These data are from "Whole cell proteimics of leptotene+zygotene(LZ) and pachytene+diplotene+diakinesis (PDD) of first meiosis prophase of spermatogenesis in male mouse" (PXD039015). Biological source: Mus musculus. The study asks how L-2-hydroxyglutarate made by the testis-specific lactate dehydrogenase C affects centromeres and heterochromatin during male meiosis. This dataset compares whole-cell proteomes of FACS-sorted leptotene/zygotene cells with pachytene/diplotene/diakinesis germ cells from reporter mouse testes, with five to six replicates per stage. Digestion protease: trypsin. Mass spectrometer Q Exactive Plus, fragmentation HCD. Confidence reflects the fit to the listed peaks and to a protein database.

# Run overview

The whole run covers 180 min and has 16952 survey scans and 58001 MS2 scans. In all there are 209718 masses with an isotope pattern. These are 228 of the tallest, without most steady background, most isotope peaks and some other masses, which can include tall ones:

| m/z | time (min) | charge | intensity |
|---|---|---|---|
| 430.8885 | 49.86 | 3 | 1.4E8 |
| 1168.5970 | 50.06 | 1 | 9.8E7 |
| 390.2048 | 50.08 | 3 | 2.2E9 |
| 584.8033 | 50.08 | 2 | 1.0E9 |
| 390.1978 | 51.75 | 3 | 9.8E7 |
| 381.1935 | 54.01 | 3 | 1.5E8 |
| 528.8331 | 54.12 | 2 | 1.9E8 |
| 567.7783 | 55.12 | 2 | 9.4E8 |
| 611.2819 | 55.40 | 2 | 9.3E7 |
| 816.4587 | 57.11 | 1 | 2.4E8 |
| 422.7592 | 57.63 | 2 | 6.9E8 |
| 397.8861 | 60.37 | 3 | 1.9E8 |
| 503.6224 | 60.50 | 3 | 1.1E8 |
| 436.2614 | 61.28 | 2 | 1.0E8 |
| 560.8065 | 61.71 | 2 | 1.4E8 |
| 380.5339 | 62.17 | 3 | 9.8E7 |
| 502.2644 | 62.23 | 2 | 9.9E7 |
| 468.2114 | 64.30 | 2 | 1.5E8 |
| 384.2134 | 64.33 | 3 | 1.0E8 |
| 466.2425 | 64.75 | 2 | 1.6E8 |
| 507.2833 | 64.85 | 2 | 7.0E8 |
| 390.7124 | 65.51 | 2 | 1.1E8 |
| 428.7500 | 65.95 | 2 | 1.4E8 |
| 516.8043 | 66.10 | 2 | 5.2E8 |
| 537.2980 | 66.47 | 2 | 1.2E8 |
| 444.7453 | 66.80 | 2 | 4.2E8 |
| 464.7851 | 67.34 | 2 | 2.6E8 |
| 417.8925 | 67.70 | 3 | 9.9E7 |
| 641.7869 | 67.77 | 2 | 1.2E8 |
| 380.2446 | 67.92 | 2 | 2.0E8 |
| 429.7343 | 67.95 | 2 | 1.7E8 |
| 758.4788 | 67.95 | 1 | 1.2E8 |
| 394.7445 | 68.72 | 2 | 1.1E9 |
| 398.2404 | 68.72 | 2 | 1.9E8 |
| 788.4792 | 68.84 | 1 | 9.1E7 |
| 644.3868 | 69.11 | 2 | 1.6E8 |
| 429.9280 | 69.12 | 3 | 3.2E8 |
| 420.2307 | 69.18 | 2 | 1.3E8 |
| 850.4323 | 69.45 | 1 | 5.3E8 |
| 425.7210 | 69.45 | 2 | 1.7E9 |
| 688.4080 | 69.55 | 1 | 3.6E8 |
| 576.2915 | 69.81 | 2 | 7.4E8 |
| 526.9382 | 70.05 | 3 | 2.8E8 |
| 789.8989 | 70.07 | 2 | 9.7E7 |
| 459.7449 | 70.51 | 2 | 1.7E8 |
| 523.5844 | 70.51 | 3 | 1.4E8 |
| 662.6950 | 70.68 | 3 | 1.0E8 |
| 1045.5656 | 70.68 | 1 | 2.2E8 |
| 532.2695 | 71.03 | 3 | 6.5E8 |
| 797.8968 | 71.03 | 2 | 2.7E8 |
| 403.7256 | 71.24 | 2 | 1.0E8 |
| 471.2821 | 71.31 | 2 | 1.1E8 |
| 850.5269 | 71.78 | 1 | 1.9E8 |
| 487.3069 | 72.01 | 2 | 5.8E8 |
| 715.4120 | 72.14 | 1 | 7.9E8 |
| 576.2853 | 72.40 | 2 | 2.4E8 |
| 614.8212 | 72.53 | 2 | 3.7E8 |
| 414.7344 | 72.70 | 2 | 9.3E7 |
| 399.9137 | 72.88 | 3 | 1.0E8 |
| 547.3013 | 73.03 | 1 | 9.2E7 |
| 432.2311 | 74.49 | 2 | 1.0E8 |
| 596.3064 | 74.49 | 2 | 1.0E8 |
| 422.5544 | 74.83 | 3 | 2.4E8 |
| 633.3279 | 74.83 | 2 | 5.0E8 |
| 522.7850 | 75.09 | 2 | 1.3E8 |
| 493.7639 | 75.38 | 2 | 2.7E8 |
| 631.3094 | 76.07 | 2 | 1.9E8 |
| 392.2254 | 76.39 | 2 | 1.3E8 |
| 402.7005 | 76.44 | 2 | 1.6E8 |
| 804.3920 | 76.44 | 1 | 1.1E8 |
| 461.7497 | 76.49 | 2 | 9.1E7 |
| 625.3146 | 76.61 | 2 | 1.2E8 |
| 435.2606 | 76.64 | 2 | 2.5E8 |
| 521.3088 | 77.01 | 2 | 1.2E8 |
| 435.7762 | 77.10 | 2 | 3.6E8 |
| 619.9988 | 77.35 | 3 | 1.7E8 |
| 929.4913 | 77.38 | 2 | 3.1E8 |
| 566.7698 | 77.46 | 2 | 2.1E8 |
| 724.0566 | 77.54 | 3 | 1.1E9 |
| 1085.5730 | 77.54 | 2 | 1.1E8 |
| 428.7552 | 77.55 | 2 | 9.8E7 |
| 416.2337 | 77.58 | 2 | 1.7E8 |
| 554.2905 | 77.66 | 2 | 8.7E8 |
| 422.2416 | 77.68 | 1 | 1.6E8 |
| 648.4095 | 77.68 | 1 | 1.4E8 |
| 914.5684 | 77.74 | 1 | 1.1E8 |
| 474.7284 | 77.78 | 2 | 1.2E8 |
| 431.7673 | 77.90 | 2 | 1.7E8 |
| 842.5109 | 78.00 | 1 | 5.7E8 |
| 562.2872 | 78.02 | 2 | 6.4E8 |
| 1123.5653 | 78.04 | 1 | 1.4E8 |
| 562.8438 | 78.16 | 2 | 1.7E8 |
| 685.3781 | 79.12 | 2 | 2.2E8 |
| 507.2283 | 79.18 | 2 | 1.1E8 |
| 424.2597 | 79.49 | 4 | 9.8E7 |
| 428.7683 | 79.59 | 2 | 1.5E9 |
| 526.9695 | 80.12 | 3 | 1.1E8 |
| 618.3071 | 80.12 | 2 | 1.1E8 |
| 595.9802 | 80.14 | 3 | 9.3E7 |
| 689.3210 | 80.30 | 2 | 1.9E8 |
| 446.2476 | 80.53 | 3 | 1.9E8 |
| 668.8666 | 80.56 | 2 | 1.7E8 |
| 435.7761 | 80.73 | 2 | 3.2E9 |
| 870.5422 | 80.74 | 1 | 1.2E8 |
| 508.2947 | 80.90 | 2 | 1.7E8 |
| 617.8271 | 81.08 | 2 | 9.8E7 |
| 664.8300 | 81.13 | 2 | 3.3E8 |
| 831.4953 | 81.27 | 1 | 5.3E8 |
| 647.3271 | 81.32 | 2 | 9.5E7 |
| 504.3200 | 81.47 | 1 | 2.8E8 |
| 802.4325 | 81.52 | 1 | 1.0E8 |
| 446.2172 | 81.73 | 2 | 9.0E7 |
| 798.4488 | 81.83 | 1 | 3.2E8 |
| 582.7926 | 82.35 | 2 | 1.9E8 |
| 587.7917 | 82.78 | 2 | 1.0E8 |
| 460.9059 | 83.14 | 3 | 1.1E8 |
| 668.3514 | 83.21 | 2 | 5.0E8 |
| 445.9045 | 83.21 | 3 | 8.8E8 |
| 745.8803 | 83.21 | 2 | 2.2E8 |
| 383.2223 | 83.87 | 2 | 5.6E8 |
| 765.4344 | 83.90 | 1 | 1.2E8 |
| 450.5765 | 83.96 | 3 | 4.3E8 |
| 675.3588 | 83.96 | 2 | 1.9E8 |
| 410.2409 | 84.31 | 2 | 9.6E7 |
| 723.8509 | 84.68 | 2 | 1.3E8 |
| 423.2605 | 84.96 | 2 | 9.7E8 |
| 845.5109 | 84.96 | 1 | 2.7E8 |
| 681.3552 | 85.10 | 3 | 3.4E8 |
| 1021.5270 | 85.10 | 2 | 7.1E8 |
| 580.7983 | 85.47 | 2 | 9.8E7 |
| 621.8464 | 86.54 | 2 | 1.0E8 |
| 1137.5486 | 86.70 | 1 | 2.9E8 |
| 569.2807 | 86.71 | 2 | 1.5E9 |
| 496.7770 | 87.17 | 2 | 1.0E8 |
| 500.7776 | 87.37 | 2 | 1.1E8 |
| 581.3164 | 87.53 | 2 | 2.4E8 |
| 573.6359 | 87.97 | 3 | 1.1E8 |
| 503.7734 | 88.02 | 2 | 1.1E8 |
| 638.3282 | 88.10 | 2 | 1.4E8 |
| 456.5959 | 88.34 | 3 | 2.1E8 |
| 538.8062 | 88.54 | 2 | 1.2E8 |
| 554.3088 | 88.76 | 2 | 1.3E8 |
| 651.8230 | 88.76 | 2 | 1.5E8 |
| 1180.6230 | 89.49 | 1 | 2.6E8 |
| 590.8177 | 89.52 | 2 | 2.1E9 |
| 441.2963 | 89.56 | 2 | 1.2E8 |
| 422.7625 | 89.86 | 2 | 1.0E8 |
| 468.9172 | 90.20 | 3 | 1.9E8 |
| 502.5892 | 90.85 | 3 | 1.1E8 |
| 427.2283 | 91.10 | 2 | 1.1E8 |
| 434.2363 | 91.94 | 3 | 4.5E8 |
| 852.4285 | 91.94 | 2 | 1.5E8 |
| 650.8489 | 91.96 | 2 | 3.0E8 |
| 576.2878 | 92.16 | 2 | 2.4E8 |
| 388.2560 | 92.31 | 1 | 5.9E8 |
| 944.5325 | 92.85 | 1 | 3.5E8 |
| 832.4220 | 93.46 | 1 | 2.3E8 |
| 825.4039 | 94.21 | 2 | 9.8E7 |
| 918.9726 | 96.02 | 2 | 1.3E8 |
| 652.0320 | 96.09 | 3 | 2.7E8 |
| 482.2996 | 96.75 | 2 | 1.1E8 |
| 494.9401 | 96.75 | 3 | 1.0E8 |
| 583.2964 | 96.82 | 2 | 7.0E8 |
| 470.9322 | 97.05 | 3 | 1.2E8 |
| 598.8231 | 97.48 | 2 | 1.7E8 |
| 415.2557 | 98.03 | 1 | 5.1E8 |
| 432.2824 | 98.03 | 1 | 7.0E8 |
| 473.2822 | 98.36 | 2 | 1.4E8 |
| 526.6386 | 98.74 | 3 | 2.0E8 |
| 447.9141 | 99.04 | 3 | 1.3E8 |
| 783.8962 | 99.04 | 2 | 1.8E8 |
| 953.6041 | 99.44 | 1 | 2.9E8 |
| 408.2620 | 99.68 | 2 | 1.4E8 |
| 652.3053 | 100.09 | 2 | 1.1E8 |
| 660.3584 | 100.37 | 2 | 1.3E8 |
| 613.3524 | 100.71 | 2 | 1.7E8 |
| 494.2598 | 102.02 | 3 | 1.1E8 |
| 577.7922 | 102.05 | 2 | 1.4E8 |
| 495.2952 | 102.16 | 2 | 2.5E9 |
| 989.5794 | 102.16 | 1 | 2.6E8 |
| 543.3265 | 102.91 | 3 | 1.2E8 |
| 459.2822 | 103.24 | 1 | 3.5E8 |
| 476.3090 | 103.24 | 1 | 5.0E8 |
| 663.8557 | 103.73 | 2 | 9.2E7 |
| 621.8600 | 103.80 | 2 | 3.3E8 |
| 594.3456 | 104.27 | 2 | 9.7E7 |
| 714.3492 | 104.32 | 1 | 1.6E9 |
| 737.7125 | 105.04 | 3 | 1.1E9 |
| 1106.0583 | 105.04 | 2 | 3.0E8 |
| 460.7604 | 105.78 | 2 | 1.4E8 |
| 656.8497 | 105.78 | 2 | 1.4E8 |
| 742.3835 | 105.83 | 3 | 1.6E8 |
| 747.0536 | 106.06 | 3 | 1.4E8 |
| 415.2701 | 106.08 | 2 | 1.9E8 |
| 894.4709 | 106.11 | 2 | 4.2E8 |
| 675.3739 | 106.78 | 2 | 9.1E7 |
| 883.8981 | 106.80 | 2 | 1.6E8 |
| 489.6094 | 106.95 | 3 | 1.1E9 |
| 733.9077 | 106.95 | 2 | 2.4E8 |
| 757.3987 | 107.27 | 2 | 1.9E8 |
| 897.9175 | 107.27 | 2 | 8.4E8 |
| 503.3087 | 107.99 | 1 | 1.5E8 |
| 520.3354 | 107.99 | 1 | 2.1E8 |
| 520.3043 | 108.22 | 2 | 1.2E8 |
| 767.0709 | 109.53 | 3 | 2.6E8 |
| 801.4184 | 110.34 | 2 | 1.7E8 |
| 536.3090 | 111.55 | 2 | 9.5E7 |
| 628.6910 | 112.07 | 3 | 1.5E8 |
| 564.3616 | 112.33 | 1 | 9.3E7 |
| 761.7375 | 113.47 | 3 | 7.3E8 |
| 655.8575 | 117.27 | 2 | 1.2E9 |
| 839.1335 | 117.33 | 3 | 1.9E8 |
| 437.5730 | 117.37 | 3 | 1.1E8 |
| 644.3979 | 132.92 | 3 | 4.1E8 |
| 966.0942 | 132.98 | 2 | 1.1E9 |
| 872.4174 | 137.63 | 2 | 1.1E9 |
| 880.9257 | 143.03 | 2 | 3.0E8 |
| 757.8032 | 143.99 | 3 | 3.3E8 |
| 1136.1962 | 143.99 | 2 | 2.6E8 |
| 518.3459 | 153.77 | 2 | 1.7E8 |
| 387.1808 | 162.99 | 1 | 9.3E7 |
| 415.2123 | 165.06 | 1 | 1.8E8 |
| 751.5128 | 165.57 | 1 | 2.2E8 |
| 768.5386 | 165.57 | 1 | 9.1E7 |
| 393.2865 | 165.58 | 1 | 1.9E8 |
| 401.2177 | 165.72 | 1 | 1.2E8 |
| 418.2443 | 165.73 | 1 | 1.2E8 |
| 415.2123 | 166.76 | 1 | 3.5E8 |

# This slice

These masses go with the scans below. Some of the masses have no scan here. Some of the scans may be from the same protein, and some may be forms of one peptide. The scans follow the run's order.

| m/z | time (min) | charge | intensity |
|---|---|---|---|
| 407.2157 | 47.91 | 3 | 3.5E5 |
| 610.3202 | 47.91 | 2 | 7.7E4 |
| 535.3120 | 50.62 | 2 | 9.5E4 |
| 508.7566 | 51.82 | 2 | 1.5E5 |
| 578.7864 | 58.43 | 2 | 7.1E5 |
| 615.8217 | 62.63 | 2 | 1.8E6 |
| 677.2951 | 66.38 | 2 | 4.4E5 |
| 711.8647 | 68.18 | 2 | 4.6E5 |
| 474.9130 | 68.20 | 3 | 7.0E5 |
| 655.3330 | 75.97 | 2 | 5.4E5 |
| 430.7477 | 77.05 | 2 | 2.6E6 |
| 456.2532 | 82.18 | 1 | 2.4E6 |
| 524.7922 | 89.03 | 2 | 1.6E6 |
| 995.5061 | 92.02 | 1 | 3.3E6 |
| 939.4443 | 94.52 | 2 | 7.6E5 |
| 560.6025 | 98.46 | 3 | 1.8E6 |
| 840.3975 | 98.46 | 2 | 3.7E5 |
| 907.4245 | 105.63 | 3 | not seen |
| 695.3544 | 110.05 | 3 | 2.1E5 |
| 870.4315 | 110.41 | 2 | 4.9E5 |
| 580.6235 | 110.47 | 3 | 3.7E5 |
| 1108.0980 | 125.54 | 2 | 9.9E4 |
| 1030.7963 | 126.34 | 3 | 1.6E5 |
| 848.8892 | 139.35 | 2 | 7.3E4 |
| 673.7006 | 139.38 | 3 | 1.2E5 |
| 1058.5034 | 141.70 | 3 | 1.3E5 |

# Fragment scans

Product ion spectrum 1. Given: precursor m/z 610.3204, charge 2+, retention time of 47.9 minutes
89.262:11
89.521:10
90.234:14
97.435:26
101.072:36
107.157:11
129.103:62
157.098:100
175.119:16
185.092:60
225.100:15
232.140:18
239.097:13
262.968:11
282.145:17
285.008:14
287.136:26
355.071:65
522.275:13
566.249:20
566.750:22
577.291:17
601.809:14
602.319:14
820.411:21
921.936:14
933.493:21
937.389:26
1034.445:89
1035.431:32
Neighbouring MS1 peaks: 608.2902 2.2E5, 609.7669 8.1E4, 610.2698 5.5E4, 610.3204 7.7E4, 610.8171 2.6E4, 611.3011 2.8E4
Assignment: SAQLKDTTAER
Estimated probability: 90%
Protein: Cytoskeleton-associated protein 2 (Ckap2, Q3V1H1)
Matched peaks:
175.119  y(1)
577.291  y(5)
820.411  y(7)
933.493  y(8)
287.136  b(3)
522.275  y(9)-H2O++
601.809  precursor-NH3++
101.072  imm(Q)

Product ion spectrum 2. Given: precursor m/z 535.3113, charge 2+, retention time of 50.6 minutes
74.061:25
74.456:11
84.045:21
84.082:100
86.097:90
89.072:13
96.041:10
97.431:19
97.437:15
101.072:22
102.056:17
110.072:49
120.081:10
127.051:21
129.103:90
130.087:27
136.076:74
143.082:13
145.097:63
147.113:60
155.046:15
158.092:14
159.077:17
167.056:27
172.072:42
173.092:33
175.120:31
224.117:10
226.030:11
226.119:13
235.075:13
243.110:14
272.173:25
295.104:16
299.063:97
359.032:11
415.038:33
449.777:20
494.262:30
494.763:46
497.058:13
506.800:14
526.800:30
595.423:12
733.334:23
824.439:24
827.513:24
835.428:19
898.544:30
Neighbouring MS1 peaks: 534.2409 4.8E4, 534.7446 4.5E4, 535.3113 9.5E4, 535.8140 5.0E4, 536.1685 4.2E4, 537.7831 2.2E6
Assignment: GNASLRPQVK
Estimated probability: 99%
Protein: Zinc finger protein 318 (Znf318, Q99PP2)
Matched peaks:
147.113  y(1)
827.513  y(7)
898.544  y(8)
449.777  y(8)++
506.800  y(9)++
172.072  b(2)
243.110  b(3)
824.439  b(8)
129.103  y(1)-H2O
130.087  y(1)-NH3
155.046  b(2)-NH3
526.800  precursor-NH3++
84.045  imm(Q-NH3)
84.082  imm(K-NH3)
86.097  imm(L/I)
101.072  imm(Q)

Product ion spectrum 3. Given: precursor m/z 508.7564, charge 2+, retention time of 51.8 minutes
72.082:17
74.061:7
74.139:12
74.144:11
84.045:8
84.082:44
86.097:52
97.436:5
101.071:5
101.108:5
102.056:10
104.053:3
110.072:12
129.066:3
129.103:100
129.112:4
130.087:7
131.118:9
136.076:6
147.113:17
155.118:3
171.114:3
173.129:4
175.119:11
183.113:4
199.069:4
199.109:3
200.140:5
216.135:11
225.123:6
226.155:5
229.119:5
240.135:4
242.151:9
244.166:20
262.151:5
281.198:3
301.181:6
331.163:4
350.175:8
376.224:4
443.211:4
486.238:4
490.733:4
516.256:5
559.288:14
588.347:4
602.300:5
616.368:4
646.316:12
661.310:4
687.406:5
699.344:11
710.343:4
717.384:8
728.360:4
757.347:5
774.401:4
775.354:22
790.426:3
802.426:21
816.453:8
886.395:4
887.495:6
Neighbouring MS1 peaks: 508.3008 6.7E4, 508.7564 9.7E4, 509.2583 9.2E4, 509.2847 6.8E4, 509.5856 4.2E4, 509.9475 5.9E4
Assignment: LQESPEASR
Estimated probability: 80%
Could also be: another sequence or form [20%]
Protein: A-kinase anchor protein 9 (Akap9, Q70FJ1), if the peptide is right
Matched peaks:
175.119  y(1)
262.151  y(2)
559.288  y(5)
646.316  y(6)
775.354  y(7)
242.151  b(2)
757.347  y(7)-H2O
886.395  y(8)-NH3
443.211  y(8)-H2O++
225.123  b(2)-NH3
84.045  imm(E-H2O)
86.097  imm(L/I)
101.071  imm(Q)
102.056  imm(E)
129.112  imm(R)
Probable second peptide in the scan: SKDATASLPK, charge 2, m/z 509.29; its peaks: y(1) 147.113, b(2) 216.135, y(2) 244.166, b(3) 331.163, y(6) 616.368, y(7) 687.406, b(8) 774.401, y(8) 802.426

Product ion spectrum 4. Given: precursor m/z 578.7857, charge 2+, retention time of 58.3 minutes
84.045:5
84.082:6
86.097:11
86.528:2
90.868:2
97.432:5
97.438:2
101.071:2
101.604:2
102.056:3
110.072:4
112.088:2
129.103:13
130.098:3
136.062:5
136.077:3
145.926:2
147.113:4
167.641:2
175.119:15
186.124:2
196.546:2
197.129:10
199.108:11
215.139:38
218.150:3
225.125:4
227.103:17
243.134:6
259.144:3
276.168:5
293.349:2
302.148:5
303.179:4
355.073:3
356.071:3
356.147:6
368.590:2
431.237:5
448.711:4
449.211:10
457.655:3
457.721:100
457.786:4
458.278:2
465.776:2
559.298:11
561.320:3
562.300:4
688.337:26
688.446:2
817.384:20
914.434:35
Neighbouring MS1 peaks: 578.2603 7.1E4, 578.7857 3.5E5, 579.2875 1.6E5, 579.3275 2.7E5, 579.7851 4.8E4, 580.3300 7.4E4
Assignment: ELPEEQQQR
Estimated probability: 99%
Protein: Serine/threonine-protein phosphatase 6 regulatory subunit 1 (Ppp6r1, Q7TSI3)
Matched peaks:
175.119  y(1)
303.179  y(2)
431.237  y(3)
559.298  y(4)
688.337  y(5)
817.384  y(6)
914.434  y(7)
457.721  y(7)++
243.134  b(2)
448.711  y(7)-H2O++
449.211  y(7)-NH3++
225.125  b(2)-H2O
102.056  a(1)
215.139  a(2)
199.108  int. PE-CO
227.103  int. PE
356.147  int. PEE
84.045  imm(E-H2O)
86.097  imm(L/I)
101.071  imm(Q)
112.088  imm(R-NH3)

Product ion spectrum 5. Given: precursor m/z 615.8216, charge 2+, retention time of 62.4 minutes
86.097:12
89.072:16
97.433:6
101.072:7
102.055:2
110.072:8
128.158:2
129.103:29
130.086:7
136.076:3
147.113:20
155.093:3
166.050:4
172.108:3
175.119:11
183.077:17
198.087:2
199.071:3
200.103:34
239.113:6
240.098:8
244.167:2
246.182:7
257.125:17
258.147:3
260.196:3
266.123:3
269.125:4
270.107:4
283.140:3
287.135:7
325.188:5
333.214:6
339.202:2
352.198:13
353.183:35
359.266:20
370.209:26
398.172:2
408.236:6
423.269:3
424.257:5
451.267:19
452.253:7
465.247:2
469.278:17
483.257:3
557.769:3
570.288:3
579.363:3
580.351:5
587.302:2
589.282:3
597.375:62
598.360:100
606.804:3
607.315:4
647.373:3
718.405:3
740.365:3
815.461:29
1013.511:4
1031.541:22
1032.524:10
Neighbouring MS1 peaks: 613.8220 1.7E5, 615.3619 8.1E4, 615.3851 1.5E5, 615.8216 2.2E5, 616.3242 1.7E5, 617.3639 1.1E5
Assignment: AQSEPANTVSVK
Estimated probability: 99%
Protein: Cytoskeleton-associated protein 2 (Ckap2, Q3V1H1)
Matched peaks:
147.113  y(1)
246.182  y(2)
333.214  y(3)
647.373  y(6)
718.405  y(7)
815.461  y(8)
408.236  y(8)++
1031.541  y(10)
200.103  b(2)
287.135  b(3)
129.103  y(1)-H2O
130.086  y(1)-NH3
183.077  b(2)-NH3
269.125  b(3)-H2O
270.107  b(3)-NH3
398.172  b(4)-H2O
172.108  a(2)
283.140  int. PAN
483.257  int. PANTV
570.288  int. PANTVS
101.072  imm(Q)
102.055  imm(E)

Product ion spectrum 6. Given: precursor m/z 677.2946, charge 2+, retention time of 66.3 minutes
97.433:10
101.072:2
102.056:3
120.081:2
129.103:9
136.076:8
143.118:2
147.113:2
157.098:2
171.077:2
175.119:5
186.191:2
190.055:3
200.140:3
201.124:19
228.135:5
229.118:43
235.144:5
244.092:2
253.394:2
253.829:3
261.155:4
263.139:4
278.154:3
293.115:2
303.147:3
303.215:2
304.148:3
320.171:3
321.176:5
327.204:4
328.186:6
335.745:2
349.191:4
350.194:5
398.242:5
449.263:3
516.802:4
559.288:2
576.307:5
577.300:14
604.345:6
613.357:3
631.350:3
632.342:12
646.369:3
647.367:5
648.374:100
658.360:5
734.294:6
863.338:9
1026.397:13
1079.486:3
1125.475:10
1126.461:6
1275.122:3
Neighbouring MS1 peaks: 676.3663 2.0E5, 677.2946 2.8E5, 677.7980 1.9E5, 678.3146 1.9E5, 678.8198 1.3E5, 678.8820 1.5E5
Assignment: VEVYEDDQDNK
Estimated probability: 99%
Protein: Cytoskeleton-associated protein 2 (Ckap2, Q3V1H1)
Matched peaks:
147.113  y(1)
261.155  y(2)
734.294  y(6)
863.338  y(7)
1026.397  y(8)
1125.475  y(9)
229.118  b(2)
328.186  b(3)
129.103  y(1)-H2O
201.124  a(2)
101.072  imm(Q)
102.056  imm(E)
136.076  imm(Y)

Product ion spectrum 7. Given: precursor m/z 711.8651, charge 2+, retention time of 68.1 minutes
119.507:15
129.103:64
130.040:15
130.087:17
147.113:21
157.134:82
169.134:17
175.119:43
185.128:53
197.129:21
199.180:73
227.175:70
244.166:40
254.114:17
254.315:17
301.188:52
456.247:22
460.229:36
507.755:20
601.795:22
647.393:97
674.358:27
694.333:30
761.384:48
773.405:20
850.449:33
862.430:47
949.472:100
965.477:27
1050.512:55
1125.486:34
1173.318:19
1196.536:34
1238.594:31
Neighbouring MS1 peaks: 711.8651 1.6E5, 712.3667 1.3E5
Assignment: ALSTTSTSTINGNR
Estimated probability: 99%
Protein: Cerebral cavernous malformations protein 2 homolog (Ccm2, Q8K2Y9)
Matched peaks:
175.119  y(1)
460.229  y(4)
674.358  y(6)
761.384  y(7)
862.430  y(8)
949.472  y(9)
1050.512  y(10)
1238.594  y(12)
185.128  b(2)
456.247  b(5)-H2O
157.134  a(2)
244.166  a(3)

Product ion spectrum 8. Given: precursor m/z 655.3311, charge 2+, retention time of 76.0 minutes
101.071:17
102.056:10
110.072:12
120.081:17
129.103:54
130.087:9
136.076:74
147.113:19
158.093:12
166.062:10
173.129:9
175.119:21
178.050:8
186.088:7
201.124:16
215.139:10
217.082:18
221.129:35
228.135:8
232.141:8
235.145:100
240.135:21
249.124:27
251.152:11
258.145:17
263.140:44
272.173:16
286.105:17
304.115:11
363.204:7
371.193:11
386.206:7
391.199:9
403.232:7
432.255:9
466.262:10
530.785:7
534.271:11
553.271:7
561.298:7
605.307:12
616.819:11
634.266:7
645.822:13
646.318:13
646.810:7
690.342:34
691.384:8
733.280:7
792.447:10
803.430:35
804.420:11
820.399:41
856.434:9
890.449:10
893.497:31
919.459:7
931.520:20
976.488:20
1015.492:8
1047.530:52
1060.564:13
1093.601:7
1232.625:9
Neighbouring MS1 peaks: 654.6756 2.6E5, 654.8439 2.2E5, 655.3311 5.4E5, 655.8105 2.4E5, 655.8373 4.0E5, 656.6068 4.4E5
Assignment: YVAGVSQAMQQK
Estimated probability: 90%
Protein: Granule associated Rac and RHOG effector 1 (Garre1, Q8C5X1)
Matched peaks:
147.113  y(1)
403.232  y(3)
534.271  y(4)
605.307  y(5)
820.399  y(7)
976.488  y(9)
1047.530  y(10)
263.140  b(2)
391.199  b(4)
129.103  y(1)-H2O
130.087  y(1)-NH3
258.145  y(2)-NH3
386.206  y(3)-NH3
235.145  a(2)
363.204  a(4)
228.135  int. VAG
101.071  imm(Q)
136.076  imm(Y)

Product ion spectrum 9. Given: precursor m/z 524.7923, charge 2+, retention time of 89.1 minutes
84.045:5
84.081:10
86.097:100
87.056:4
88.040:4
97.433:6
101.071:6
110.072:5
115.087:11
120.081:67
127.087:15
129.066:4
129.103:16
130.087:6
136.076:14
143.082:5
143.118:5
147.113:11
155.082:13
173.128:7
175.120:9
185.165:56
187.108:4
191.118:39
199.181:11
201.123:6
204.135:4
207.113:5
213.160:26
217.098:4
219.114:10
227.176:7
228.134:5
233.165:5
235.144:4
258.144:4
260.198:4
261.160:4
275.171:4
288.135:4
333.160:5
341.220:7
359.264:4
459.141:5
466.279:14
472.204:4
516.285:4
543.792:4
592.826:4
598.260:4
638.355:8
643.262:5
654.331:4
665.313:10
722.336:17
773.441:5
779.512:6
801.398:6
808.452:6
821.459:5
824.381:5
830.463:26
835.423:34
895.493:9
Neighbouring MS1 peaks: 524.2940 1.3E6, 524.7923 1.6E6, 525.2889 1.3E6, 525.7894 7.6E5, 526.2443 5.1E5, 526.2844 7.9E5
Assignment: AFGGEEVVLK
Estimated probability: 90%
Protein: Zinc finger protein 318 (Znf318, Q99PP2)
Matched peaks:
147.113  y(1)
260.198  y(2)
359.264  y(3)
773.441  y(7)
830.463  y(8)
219.114  b(2)
333.160  b(4)
129.103  y(1)-H2O
130.087  y(1)-NH3
191.118  a(2)
84.045  imm(E-H2O)
84.081  imm(K-NH3)
86.097  imm(L/I)
120.081  imm(F)

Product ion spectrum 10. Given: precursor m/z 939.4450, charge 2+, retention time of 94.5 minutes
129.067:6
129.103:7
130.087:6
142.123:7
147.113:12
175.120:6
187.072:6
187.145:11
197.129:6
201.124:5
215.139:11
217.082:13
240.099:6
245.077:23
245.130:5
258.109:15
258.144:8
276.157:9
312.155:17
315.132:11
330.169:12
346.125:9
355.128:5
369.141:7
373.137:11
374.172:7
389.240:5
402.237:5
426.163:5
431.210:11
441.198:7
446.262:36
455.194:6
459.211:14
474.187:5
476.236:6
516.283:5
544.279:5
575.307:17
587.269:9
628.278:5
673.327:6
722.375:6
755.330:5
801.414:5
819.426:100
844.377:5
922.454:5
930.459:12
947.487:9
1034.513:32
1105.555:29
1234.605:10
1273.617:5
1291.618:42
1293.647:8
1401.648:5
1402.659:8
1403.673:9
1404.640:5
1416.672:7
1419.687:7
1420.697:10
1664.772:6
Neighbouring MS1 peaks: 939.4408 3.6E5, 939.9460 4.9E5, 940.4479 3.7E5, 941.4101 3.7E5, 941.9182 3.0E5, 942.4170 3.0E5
Assignment: LTDEQGEASQPFEGLEK
Estimated probability: 99%
Protein: Autophagy-related protein 2 homolog B (Atg2b, Q80XK6)
Matched peaks:
147.113  y(1)
276.157  y(2)
389.240  y(3)
446.262  y(4)
575.307  y(5)
722.375  y(6)
819.426  y(7)
947.487  y(8)
1034.513  y(9)
1105.555  y(10)
1234.605  y(11)
1291.618  y(12)
1419.687  y(13)
215.139  b(2)
330.169  b(3)
459.211  b(4)
587.269  b(5)
844.377  b(8)
129.103  y(1)-H2O
130.087  y(1)-NH3
258.144  y(2)-H2O
801.414  y(7)-H2O
930.459  y(8)-NH3
544.279  y(10)-H2O++
1273.617  y(12)-H2O
1402.659  y(13)-NH3
197.129  b(2)-H2O
312.155  b(3)-H2O
441.198  b(4)-H2O
755.330  b(7)-H2O
187.145  a(2)
187.072  int. GE
217.082  int. TD
240.099  int. EQ-H2O
245.077  int. DE
245.130  int. PF
258.109  int. EQ
315.132  int. EQG
346.125  int. TDE
355.128  int. DEQ-H2O
373.137  int. DEQ
374.172  int. PFE
474.187  int. TDEQ
1403.673  y(13)-NH3 M+1
1420.697  y(13) M+1

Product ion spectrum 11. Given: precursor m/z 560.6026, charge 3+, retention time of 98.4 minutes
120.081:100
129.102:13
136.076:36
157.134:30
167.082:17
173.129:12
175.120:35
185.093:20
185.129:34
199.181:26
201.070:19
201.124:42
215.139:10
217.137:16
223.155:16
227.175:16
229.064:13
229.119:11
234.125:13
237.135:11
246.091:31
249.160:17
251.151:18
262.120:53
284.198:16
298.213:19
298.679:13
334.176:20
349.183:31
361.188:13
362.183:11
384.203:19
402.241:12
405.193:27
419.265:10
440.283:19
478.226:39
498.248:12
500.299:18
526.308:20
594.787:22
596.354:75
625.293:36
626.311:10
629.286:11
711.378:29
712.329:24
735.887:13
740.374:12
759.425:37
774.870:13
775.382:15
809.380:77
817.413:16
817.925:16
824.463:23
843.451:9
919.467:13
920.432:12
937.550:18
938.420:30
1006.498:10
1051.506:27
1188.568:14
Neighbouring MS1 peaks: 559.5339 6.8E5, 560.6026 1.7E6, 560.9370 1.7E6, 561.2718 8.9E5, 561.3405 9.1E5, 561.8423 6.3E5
Assignment: MNFVHIEPSFESSR
Estimated probability: 99%
Protein: HORMA domain-containing protein 2 (Hormad2, Q5SQP1)
Matched peaks:
175.120  y(1)
349.183  y(3)
478.226  y(4)
625.293  y(5)
712.329  y(6)
809.380  y(7)
405.193  y(7)++
938.420  y(8)
1051.506  y(9)
1188.568  y(10)
594.787  y(10)++
774.870  y(13)++
246.091  b(2)
629.286  b(5)
229.064  b(2)-NH3
361.188  int. NFV
384.203  int. FVH
498.248  int. NFVH
120.081  imm(F)
Probable second peptide in the scan: AILIDPQVPR, charge 2, m/z 561.34; its peaks: b(2) 185.129, b(3) 298.213, y(5) 596.354, y(6) 711.378, y(7) 824.463, y(8) 937.550

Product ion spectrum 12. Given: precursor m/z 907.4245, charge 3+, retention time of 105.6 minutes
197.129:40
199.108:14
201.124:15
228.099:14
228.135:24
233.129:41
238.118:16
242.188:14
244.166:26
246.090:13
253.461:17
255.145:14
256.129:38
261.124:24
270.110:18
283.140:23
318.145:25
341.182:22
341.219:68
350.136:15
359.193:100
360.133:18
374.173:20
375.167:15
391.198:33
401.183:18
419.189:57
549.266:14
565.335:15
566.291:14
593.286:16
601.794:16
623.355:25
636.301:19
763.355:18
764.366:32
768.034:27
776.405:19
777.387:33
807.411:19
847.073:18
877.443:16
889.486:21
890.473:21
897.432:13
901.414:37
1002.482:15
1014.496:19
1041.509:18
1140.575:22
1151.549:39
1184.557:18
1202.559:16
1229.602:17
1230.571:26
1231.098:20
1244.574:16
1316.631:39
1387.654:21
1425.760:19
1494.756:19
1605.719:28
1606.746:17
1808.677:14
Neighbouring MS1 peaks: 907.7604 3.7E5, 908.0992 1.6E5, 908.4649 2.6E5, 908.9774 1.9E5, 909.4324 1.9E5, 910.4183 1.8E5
Assignment: YPGTPGDLNSISMASSQLHQYNPDK
Estimated probability: 90%
Protein: A-kinase anchor protein 9 (Akap9, Q70FJ1)
Matched peaks:
359.193  y(3)
636.301  y(5)
764.366  y(6)
901.414  y(7)
1014.496  y(8)
1229.602  y(10)
1316.631  y(11)
1387.654  y(12)
1605.719  y(14)
1151.549  y(21)++
1230.571  y(23)++
261.124  b(2)
318.145  b(3)
419.189  b(4)
1202.559  b(12)
341.182  y(3)-H2O
374.173  y(6)-NH3++
401.183  b(4)-H2O
1184.557  b(12)-H2O
233.129  a(2)
391.198  a(4)
199.108  int. TP
201.124  int. SI
228.135  int. LN
238.118  int. PGT-H2O
256.129  int. PGT
270.110  int. PGD
375.167  int. YNP

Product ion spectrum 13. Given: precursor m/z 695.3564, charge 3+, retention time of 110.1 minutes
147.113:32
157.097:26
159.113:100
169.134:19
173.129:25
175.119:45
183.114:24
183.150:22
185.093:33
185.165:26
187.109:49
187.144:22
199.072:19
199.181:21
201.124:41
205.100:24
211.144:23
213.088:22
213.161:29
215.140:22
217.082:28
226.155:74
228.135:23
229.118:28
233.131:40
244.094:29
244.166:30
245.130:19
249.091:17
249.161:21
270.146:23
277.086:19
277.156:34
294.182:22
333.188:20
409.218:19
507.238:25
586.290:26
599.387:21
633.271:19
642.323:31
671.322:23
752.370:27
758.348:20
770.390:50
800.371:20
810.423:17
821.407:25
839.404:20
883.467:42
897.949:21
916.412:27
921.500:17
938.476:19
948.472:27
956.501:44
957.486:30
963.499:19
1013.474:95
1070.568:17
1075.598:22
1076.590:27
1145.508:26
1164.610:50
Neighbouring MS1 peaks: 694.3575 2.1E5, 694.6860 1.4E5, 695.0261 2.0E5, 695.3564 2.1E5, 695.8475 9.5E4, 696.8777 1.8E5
Assignment: IPPNYQGSVIPSASFDAYR with an M+2 precursor
Estimated probability: 99%
Protein: Zinc finger protein 318 (Znf318, Q99PP2)
Matched peaks:
175.119  y(1)
409.218  y(3)
671.322  y(5)
758.348  y(6)
916.412  y(8)
1013.474  y(9)
507.238  y(9)++
211.144  b(2)
770.390  b(7)
956.501  b(9)
752.370  b(7)-H2O
839.404  b(8)-H2O
938.476  b(9)-H2O
183.150  a(2)

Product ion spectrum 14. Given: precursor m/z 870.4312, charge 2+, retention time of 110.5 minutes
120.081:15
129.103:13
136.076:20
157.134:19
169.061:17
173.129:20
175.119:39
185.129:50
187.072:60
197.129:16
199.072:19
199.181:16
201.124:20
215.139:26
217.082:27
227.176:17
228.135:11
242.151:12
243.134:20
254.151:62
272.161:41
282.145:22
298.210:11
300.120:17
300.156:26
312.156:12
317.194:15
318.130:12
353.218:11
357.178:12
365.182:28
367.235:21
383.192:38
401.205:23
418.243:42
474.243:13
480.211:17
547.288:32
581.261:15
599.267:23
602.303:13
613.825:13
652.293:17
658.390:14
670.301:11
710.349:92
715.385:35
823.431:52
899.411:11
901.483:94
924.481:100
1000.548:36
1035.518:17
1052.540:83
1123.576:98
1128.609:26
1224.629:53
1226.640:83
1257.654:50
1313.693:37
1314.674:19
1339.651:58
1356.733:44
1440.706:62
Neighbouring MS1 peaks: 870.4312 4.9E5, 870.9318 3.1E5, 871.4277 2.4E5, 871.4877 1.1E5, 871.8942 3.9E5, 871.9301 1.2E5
Assignment: EGITDTAQTIYETAAR
Estimated probability: 99%
Protein: Autophagy-related protein 2 homolog B (Atg2b, Q80XK6)
Matched peaks:
175.119  y(1)
317.194  y(3)
418.243  y(4)
547.288  y(5)
710.349  y(6)
823.431  y(7)
924.481  y(8)
1052.540  y(9)
1123.576  y(10)
1224.629  y(11)
1339.651  y(12)
1440.706  y(13)
187.072  b(2)
300.156  b(3)
401.205  b(4)
1035.518  y(9)-NH3
169.061  b(2)-H2O
282.145  b(3)-H2O
383.192  b(4)-H2O
599.267  b(6)-H2O
670.301  b(7)-H2O
899.411  b(9)-H2O
272.161  a(3)
197.129  int. IT-H2O
199.072  int. TD-H2O
215.139  int. IT
217.082  int. TD
300.120  int. TDT-H2O
318.130  int. TDT
136.076  imm(Y)

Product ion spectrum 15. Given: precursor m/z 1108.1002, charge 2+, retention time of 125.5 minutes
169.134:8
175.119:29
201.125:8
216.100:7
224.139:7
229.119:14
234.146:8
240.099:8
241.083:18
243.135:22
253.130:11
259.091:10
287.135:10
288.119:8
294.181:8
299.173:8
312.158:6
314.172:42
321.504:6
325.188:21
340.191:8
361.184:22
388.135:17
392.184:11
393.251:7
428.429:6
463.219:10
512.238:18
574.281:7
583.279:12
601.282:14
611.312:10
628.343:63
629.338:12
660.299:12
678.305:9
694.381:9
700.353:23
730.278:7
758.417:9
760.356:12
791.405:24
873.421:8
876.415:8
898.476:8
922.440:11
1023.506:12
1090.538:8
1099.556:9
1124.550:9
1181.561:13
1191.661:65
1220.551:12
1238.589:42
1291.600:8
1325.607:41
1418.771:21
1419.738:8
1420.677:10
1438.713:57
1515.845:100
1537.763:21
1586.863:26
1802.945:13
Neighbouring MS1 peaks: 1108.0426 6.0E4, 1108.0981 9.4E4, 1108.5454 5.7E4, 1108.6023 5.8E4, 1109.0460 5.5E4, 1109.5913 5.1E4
Assignment: LEAVSEAPVQPSLSIDSVVFK
Estimated probability: 99%
Protein: a variant or close relative of A-kinase anchor protein 9 (Akap9, Q70FJ1)
Matched peaks:
294.181  y(2)
393.251  y(3)
694.381  y(6)
1191.661  y(11)
1418.771  y(13)
1515.845  y(14)
758.417  y(14)++
1586.863  y(15)
1802.945  y(17)
243.135  b(2)
314.172  b(3)
700.353  b(7)
611.312  b(6)-H2O
288.119  int. SEA
325.188  int. PVQ

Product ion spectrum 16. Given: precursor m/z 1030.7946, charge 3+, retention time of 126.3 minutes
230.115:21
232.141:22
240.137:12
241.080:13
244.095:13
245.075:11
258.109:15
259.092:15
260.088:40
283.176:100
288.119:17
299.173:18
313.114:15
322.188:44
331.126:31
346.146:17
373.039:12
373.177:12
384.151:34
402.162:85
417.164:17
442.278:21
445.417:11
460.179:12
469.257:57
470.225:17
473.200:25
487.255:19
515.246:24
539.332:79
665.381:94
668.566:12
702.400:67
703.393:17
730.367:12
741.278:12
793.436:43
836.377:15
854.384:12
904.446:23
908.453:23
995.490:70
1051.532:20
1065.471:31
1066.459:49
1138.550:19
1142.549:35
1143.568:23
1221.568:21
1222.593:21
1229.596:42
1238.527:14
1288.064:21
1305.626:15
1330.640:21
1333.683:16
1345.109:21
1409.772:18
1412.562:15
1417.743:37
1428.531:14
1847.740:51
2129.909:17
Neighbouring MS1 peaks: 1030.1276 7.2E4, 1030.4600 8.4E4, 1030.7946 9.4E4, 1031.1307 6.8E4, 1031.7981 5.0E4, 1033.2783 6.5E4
Assignment: ANSAEGGNGLEEDVSAEETSFSDQPVFFR with an M+1 precursor
Estimated probability: 60%
Could also be: ANSAEGGN[Deamidated]GLEEDVSAEETSFSDQPVFFR [25%]; another sequence or form [15%]
Protein: Autophagy-related protein 2 homolog B (Atg2b, Q80XK6)
Matched peaks for the leading candidate:
322.188  y(2)
469.257  y(3)
665.381  y(5)
793.436  y(6)
908.453  y(7)
995.490  y(8)
1142.549  y(9)
1229.596  y(10)
1330.640  y(11)
473.200  b(5)
741.278  b(9)-NH3
244.095  int. EGG
258.109  int. AEG
288.119  int. SAE
313.114  int. SDQ-H2O
331.126  int. SDQ
402.162  int. NSAE
417.164  int. SAEE

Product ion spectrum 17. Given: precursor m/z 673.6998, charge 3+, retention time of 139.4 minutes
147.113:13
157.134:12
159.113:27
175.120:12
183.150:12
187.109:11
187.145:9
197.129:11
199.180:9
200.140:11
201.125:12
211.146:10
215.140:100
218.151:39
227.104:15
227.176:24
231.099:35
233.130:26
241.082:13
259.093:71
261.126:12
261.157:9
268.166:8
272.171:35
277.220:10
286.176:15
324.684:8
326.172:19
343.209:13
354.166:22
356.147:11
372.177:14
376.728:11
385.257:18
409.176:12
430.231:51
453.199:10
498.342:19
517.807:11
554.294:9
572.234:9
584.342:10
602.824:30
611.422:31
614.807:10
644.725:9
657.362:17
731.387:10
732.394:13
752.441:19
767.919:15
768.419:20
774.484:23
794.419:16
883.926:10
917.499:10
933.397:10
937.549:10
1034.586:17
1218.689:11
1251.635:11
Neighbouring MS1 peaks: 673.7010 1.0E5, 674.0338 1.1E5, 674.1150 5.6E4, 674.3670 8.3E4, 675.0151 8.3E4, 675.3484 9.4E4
Assignment: EEILATLNDLIHNIPDAK
Estimated probability: 99%
Protein: Cytoskeleton-associated protein 2 (Ckap2, Q3V1H1)
Matched peaks:
147.113  y(1)
218.151  y(2)
430.231  y(4)
657.362  y(6)
794.419  y(7)
732.394  y(13)++
767.919  y(14)++
259.093  b(2)
372.177  b(3)
200.140  y(2)-H2O
201.125  y(2)-NH3
241.082  b(2)-H2O
354.166  b(3)-H2O
231.099  a(2)
268.166  int. LAT-H2O
286.176  int. LAT
326.172  int. IPD
768.419  y(14)++ M+1

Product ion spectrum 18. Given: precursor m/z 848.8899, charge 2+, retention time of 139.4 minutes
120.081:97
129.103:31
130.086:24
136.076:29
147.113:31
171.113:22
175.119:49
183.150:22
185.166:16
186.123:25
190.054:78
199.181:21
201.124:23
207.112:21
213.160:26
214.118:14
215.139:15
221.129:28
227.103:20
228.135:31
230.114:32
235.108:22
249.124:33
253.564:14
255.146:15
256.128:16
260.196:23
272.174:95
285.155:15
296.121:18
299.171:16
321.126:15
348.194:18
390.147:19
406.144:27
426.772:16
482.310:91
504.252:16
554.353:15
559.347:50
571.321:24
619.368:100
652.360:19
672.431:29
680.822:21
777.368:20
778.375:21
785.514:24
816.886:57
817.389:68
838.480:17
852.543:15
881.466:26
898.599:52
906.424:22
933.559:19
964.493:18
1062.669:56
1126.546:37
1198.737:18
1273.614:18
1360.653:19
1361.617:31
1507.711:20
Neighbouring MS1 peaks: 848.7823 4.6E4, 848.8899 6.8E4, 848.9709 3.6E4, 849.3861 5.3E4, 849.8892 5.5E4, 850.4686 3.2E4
Assignment: [Acetyl]-M[Oxidation]FSFNMFDHPIPR
Estimated probability: 99%
Protein: Ubiquitin recognition factor in ER-associated degradation protein 1 (Ufd1, P70362)
Matched peaks:
175.119  y(1)
272.174  y(2)
482.310  y(4)
619.368  y(5)
881.466  y(7)
1126.546  y(9)
1273.614  y(10)
1360.653  y(11)
680.822  y(11)++
1507.711  y(12)
190.054  b(1)
255.146  y(2)-NH3
406.144  b(3)-H2O
816.886  precursor-CH4SO++
120.081  imm(F)
817.389  precursor-CH4SO++ M+1

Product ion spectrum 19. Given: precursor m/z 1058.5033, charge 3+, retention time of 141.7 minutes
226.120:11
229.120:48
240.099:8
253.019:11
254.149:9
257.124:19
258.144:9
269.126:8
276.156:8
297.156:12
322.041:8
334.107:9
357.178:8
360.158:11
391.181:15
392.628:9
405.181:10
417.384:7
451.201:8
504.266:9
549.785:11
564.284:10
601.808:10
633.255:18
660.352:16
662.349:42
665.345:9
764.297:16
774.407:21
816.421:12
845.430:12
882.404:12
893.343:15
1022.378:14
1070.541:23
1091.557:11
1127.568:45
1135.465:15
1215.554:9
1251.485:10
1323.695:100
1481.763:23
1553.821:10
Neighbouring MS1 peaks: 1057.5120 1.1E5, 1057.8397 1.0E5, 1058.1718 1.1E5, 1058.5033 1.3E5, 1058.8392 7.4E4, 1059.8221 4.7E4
Assignment: DLMSDAMEEIDLQQASAPVGPQANGVLDEK with an M+2 precursor
Estimated probability: 95%
Protein: Autophagy-related protein 2 homolog B (Atg2b, Q80XK6)
Matched peaks:
276.156  y(2)
391.181  y(3)
504.266  y(4)
660.352  y(6)
774.407  y(7)
845.430  y(8)
1070.541  y(10)
1127.568  y(11)
564.284  y(11)++
1323.695  y(13)
662.349  y(13)++
1481.763  y(15)
229.120  b(2)
360.158  b(3)
633.255  b(6)
764.297  b(7)
893.343  b(8)
1022.378  b(9)
1135.465  b(10)
258.144  y(2)-H2O
226.120  int. PQ
254.149  int. PVG
257.124  int. QQ
297.156  int. PQA
334.107  int. MSD
357.178  int. DLQ

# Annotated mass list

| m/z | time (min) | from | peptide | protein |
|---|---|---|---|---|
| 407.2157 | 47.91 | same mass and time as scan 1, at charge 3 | SAQLKDTTAER | Ckap2 |
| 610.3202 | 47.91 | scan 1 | SAQLKDTTAER | Ckap2 |
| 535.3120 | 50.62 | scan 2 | GNASLRPQVK | Znf318 |
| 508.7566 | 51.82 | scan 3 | LQESPEASR (uncertain) | Akap9, if the peptide is right |
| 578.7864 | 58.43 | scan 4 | ELPEEQQQR | Ppp6r1 |
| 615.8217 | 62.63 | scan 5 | AQSEPANTVSVK | Ckap2 |
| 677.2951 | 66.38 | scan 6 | VEVYEDDQDNK | Ckap2 |
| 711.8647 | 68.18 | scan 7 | ALSTTSTSTINGNR | Ccm2 |
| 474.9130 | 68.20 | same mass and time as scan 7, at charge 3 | ALSTTSTSTINGNR | Ccm2 |
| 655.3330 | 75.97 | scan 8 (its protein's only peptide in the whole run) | YVAGVSQAMQQK | Garre1 (rests on one peptide) |
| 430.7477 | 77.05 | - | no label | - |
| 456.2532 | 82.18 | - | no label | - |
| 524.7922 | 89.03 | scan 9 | AFGGEEVVLK | Znf318 |
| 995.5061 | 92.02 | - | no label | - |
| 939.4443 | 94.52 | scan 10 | LTDEQGEASQPFEGLEK | Atg2b |
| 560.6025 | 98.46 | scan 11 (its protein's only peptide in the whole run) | MNFVHIEPSFESSR | Hormad2 (rests on one peptide) |
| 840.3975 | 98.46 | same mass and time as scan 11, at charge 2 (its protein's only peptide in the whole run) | MNFVHIEPSFESSR | Hormad2 (rests on one peptide) |
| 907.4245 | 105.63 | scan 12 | YPGTPGDLNSISMASSQLHQYNPDK | Akap9 |
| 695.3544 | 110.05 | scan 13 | IPPNYQGSVIPSASFDAYR with an M+2 precursor | Znf318 |
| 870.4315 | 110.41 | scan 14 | EGITDTAQTIYETAAR | Atg2b |
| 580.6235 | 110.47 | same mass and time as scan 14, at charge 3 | EGITDTAQTIYETAAR | Atg2b |
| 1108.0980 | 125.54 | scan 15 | LEAVSEAPVQPSLSIDSVVFK | a variant or close relative of Akap9 |
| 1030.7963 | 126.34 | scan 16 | ANSAEGGNGLEEDVSAEETSFSDQPVFFR with an M+1 precursor (uncertain) | Atg2b |
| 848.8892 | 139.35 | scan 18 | [Acetyl]-M[Oxidation]FSFNMFDHPIPR | Ufd1 |
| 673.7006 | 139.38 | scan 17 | EEILATLNDLIHNIPDAK | Ckap2 |
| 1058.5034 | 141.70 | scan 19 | DLMSDAMEEIDLQQASAPVGPQANGVLDEK with an M+2 precursor | Atg2b |

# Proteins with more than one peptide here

- Scans 1, 5, 6 and 17: 4 peptides of Cytoskeleton-associated protein 2 (Ckap2, Q3V1H1). These scans cover residues 214-225, 346-356, 430-447 and 543-553 of its 664 residues.
- Scans 2, 9 and 13: 3 peptides of Zinc finger protein 318 (Znf318, Q99PP2). These scans cover residues 797-815, 1273-1282 and 1434-1443 of its 2237 residues.
- Scans 10, 14, 16 and 19: 4 peptides of Autophagy-related protein 2 homolog B (Atg2b, Q80XK6). These scans cover residues 136-152, 1410-1439, 1778-1806 and 1999-2014 of its 2075 residues.
- Scans 12 and 15: 2 peptides of A-kinase anchor protein 9 (Akap9, Q70FJ1) or of its close relatives. Scan 3 may belong here too.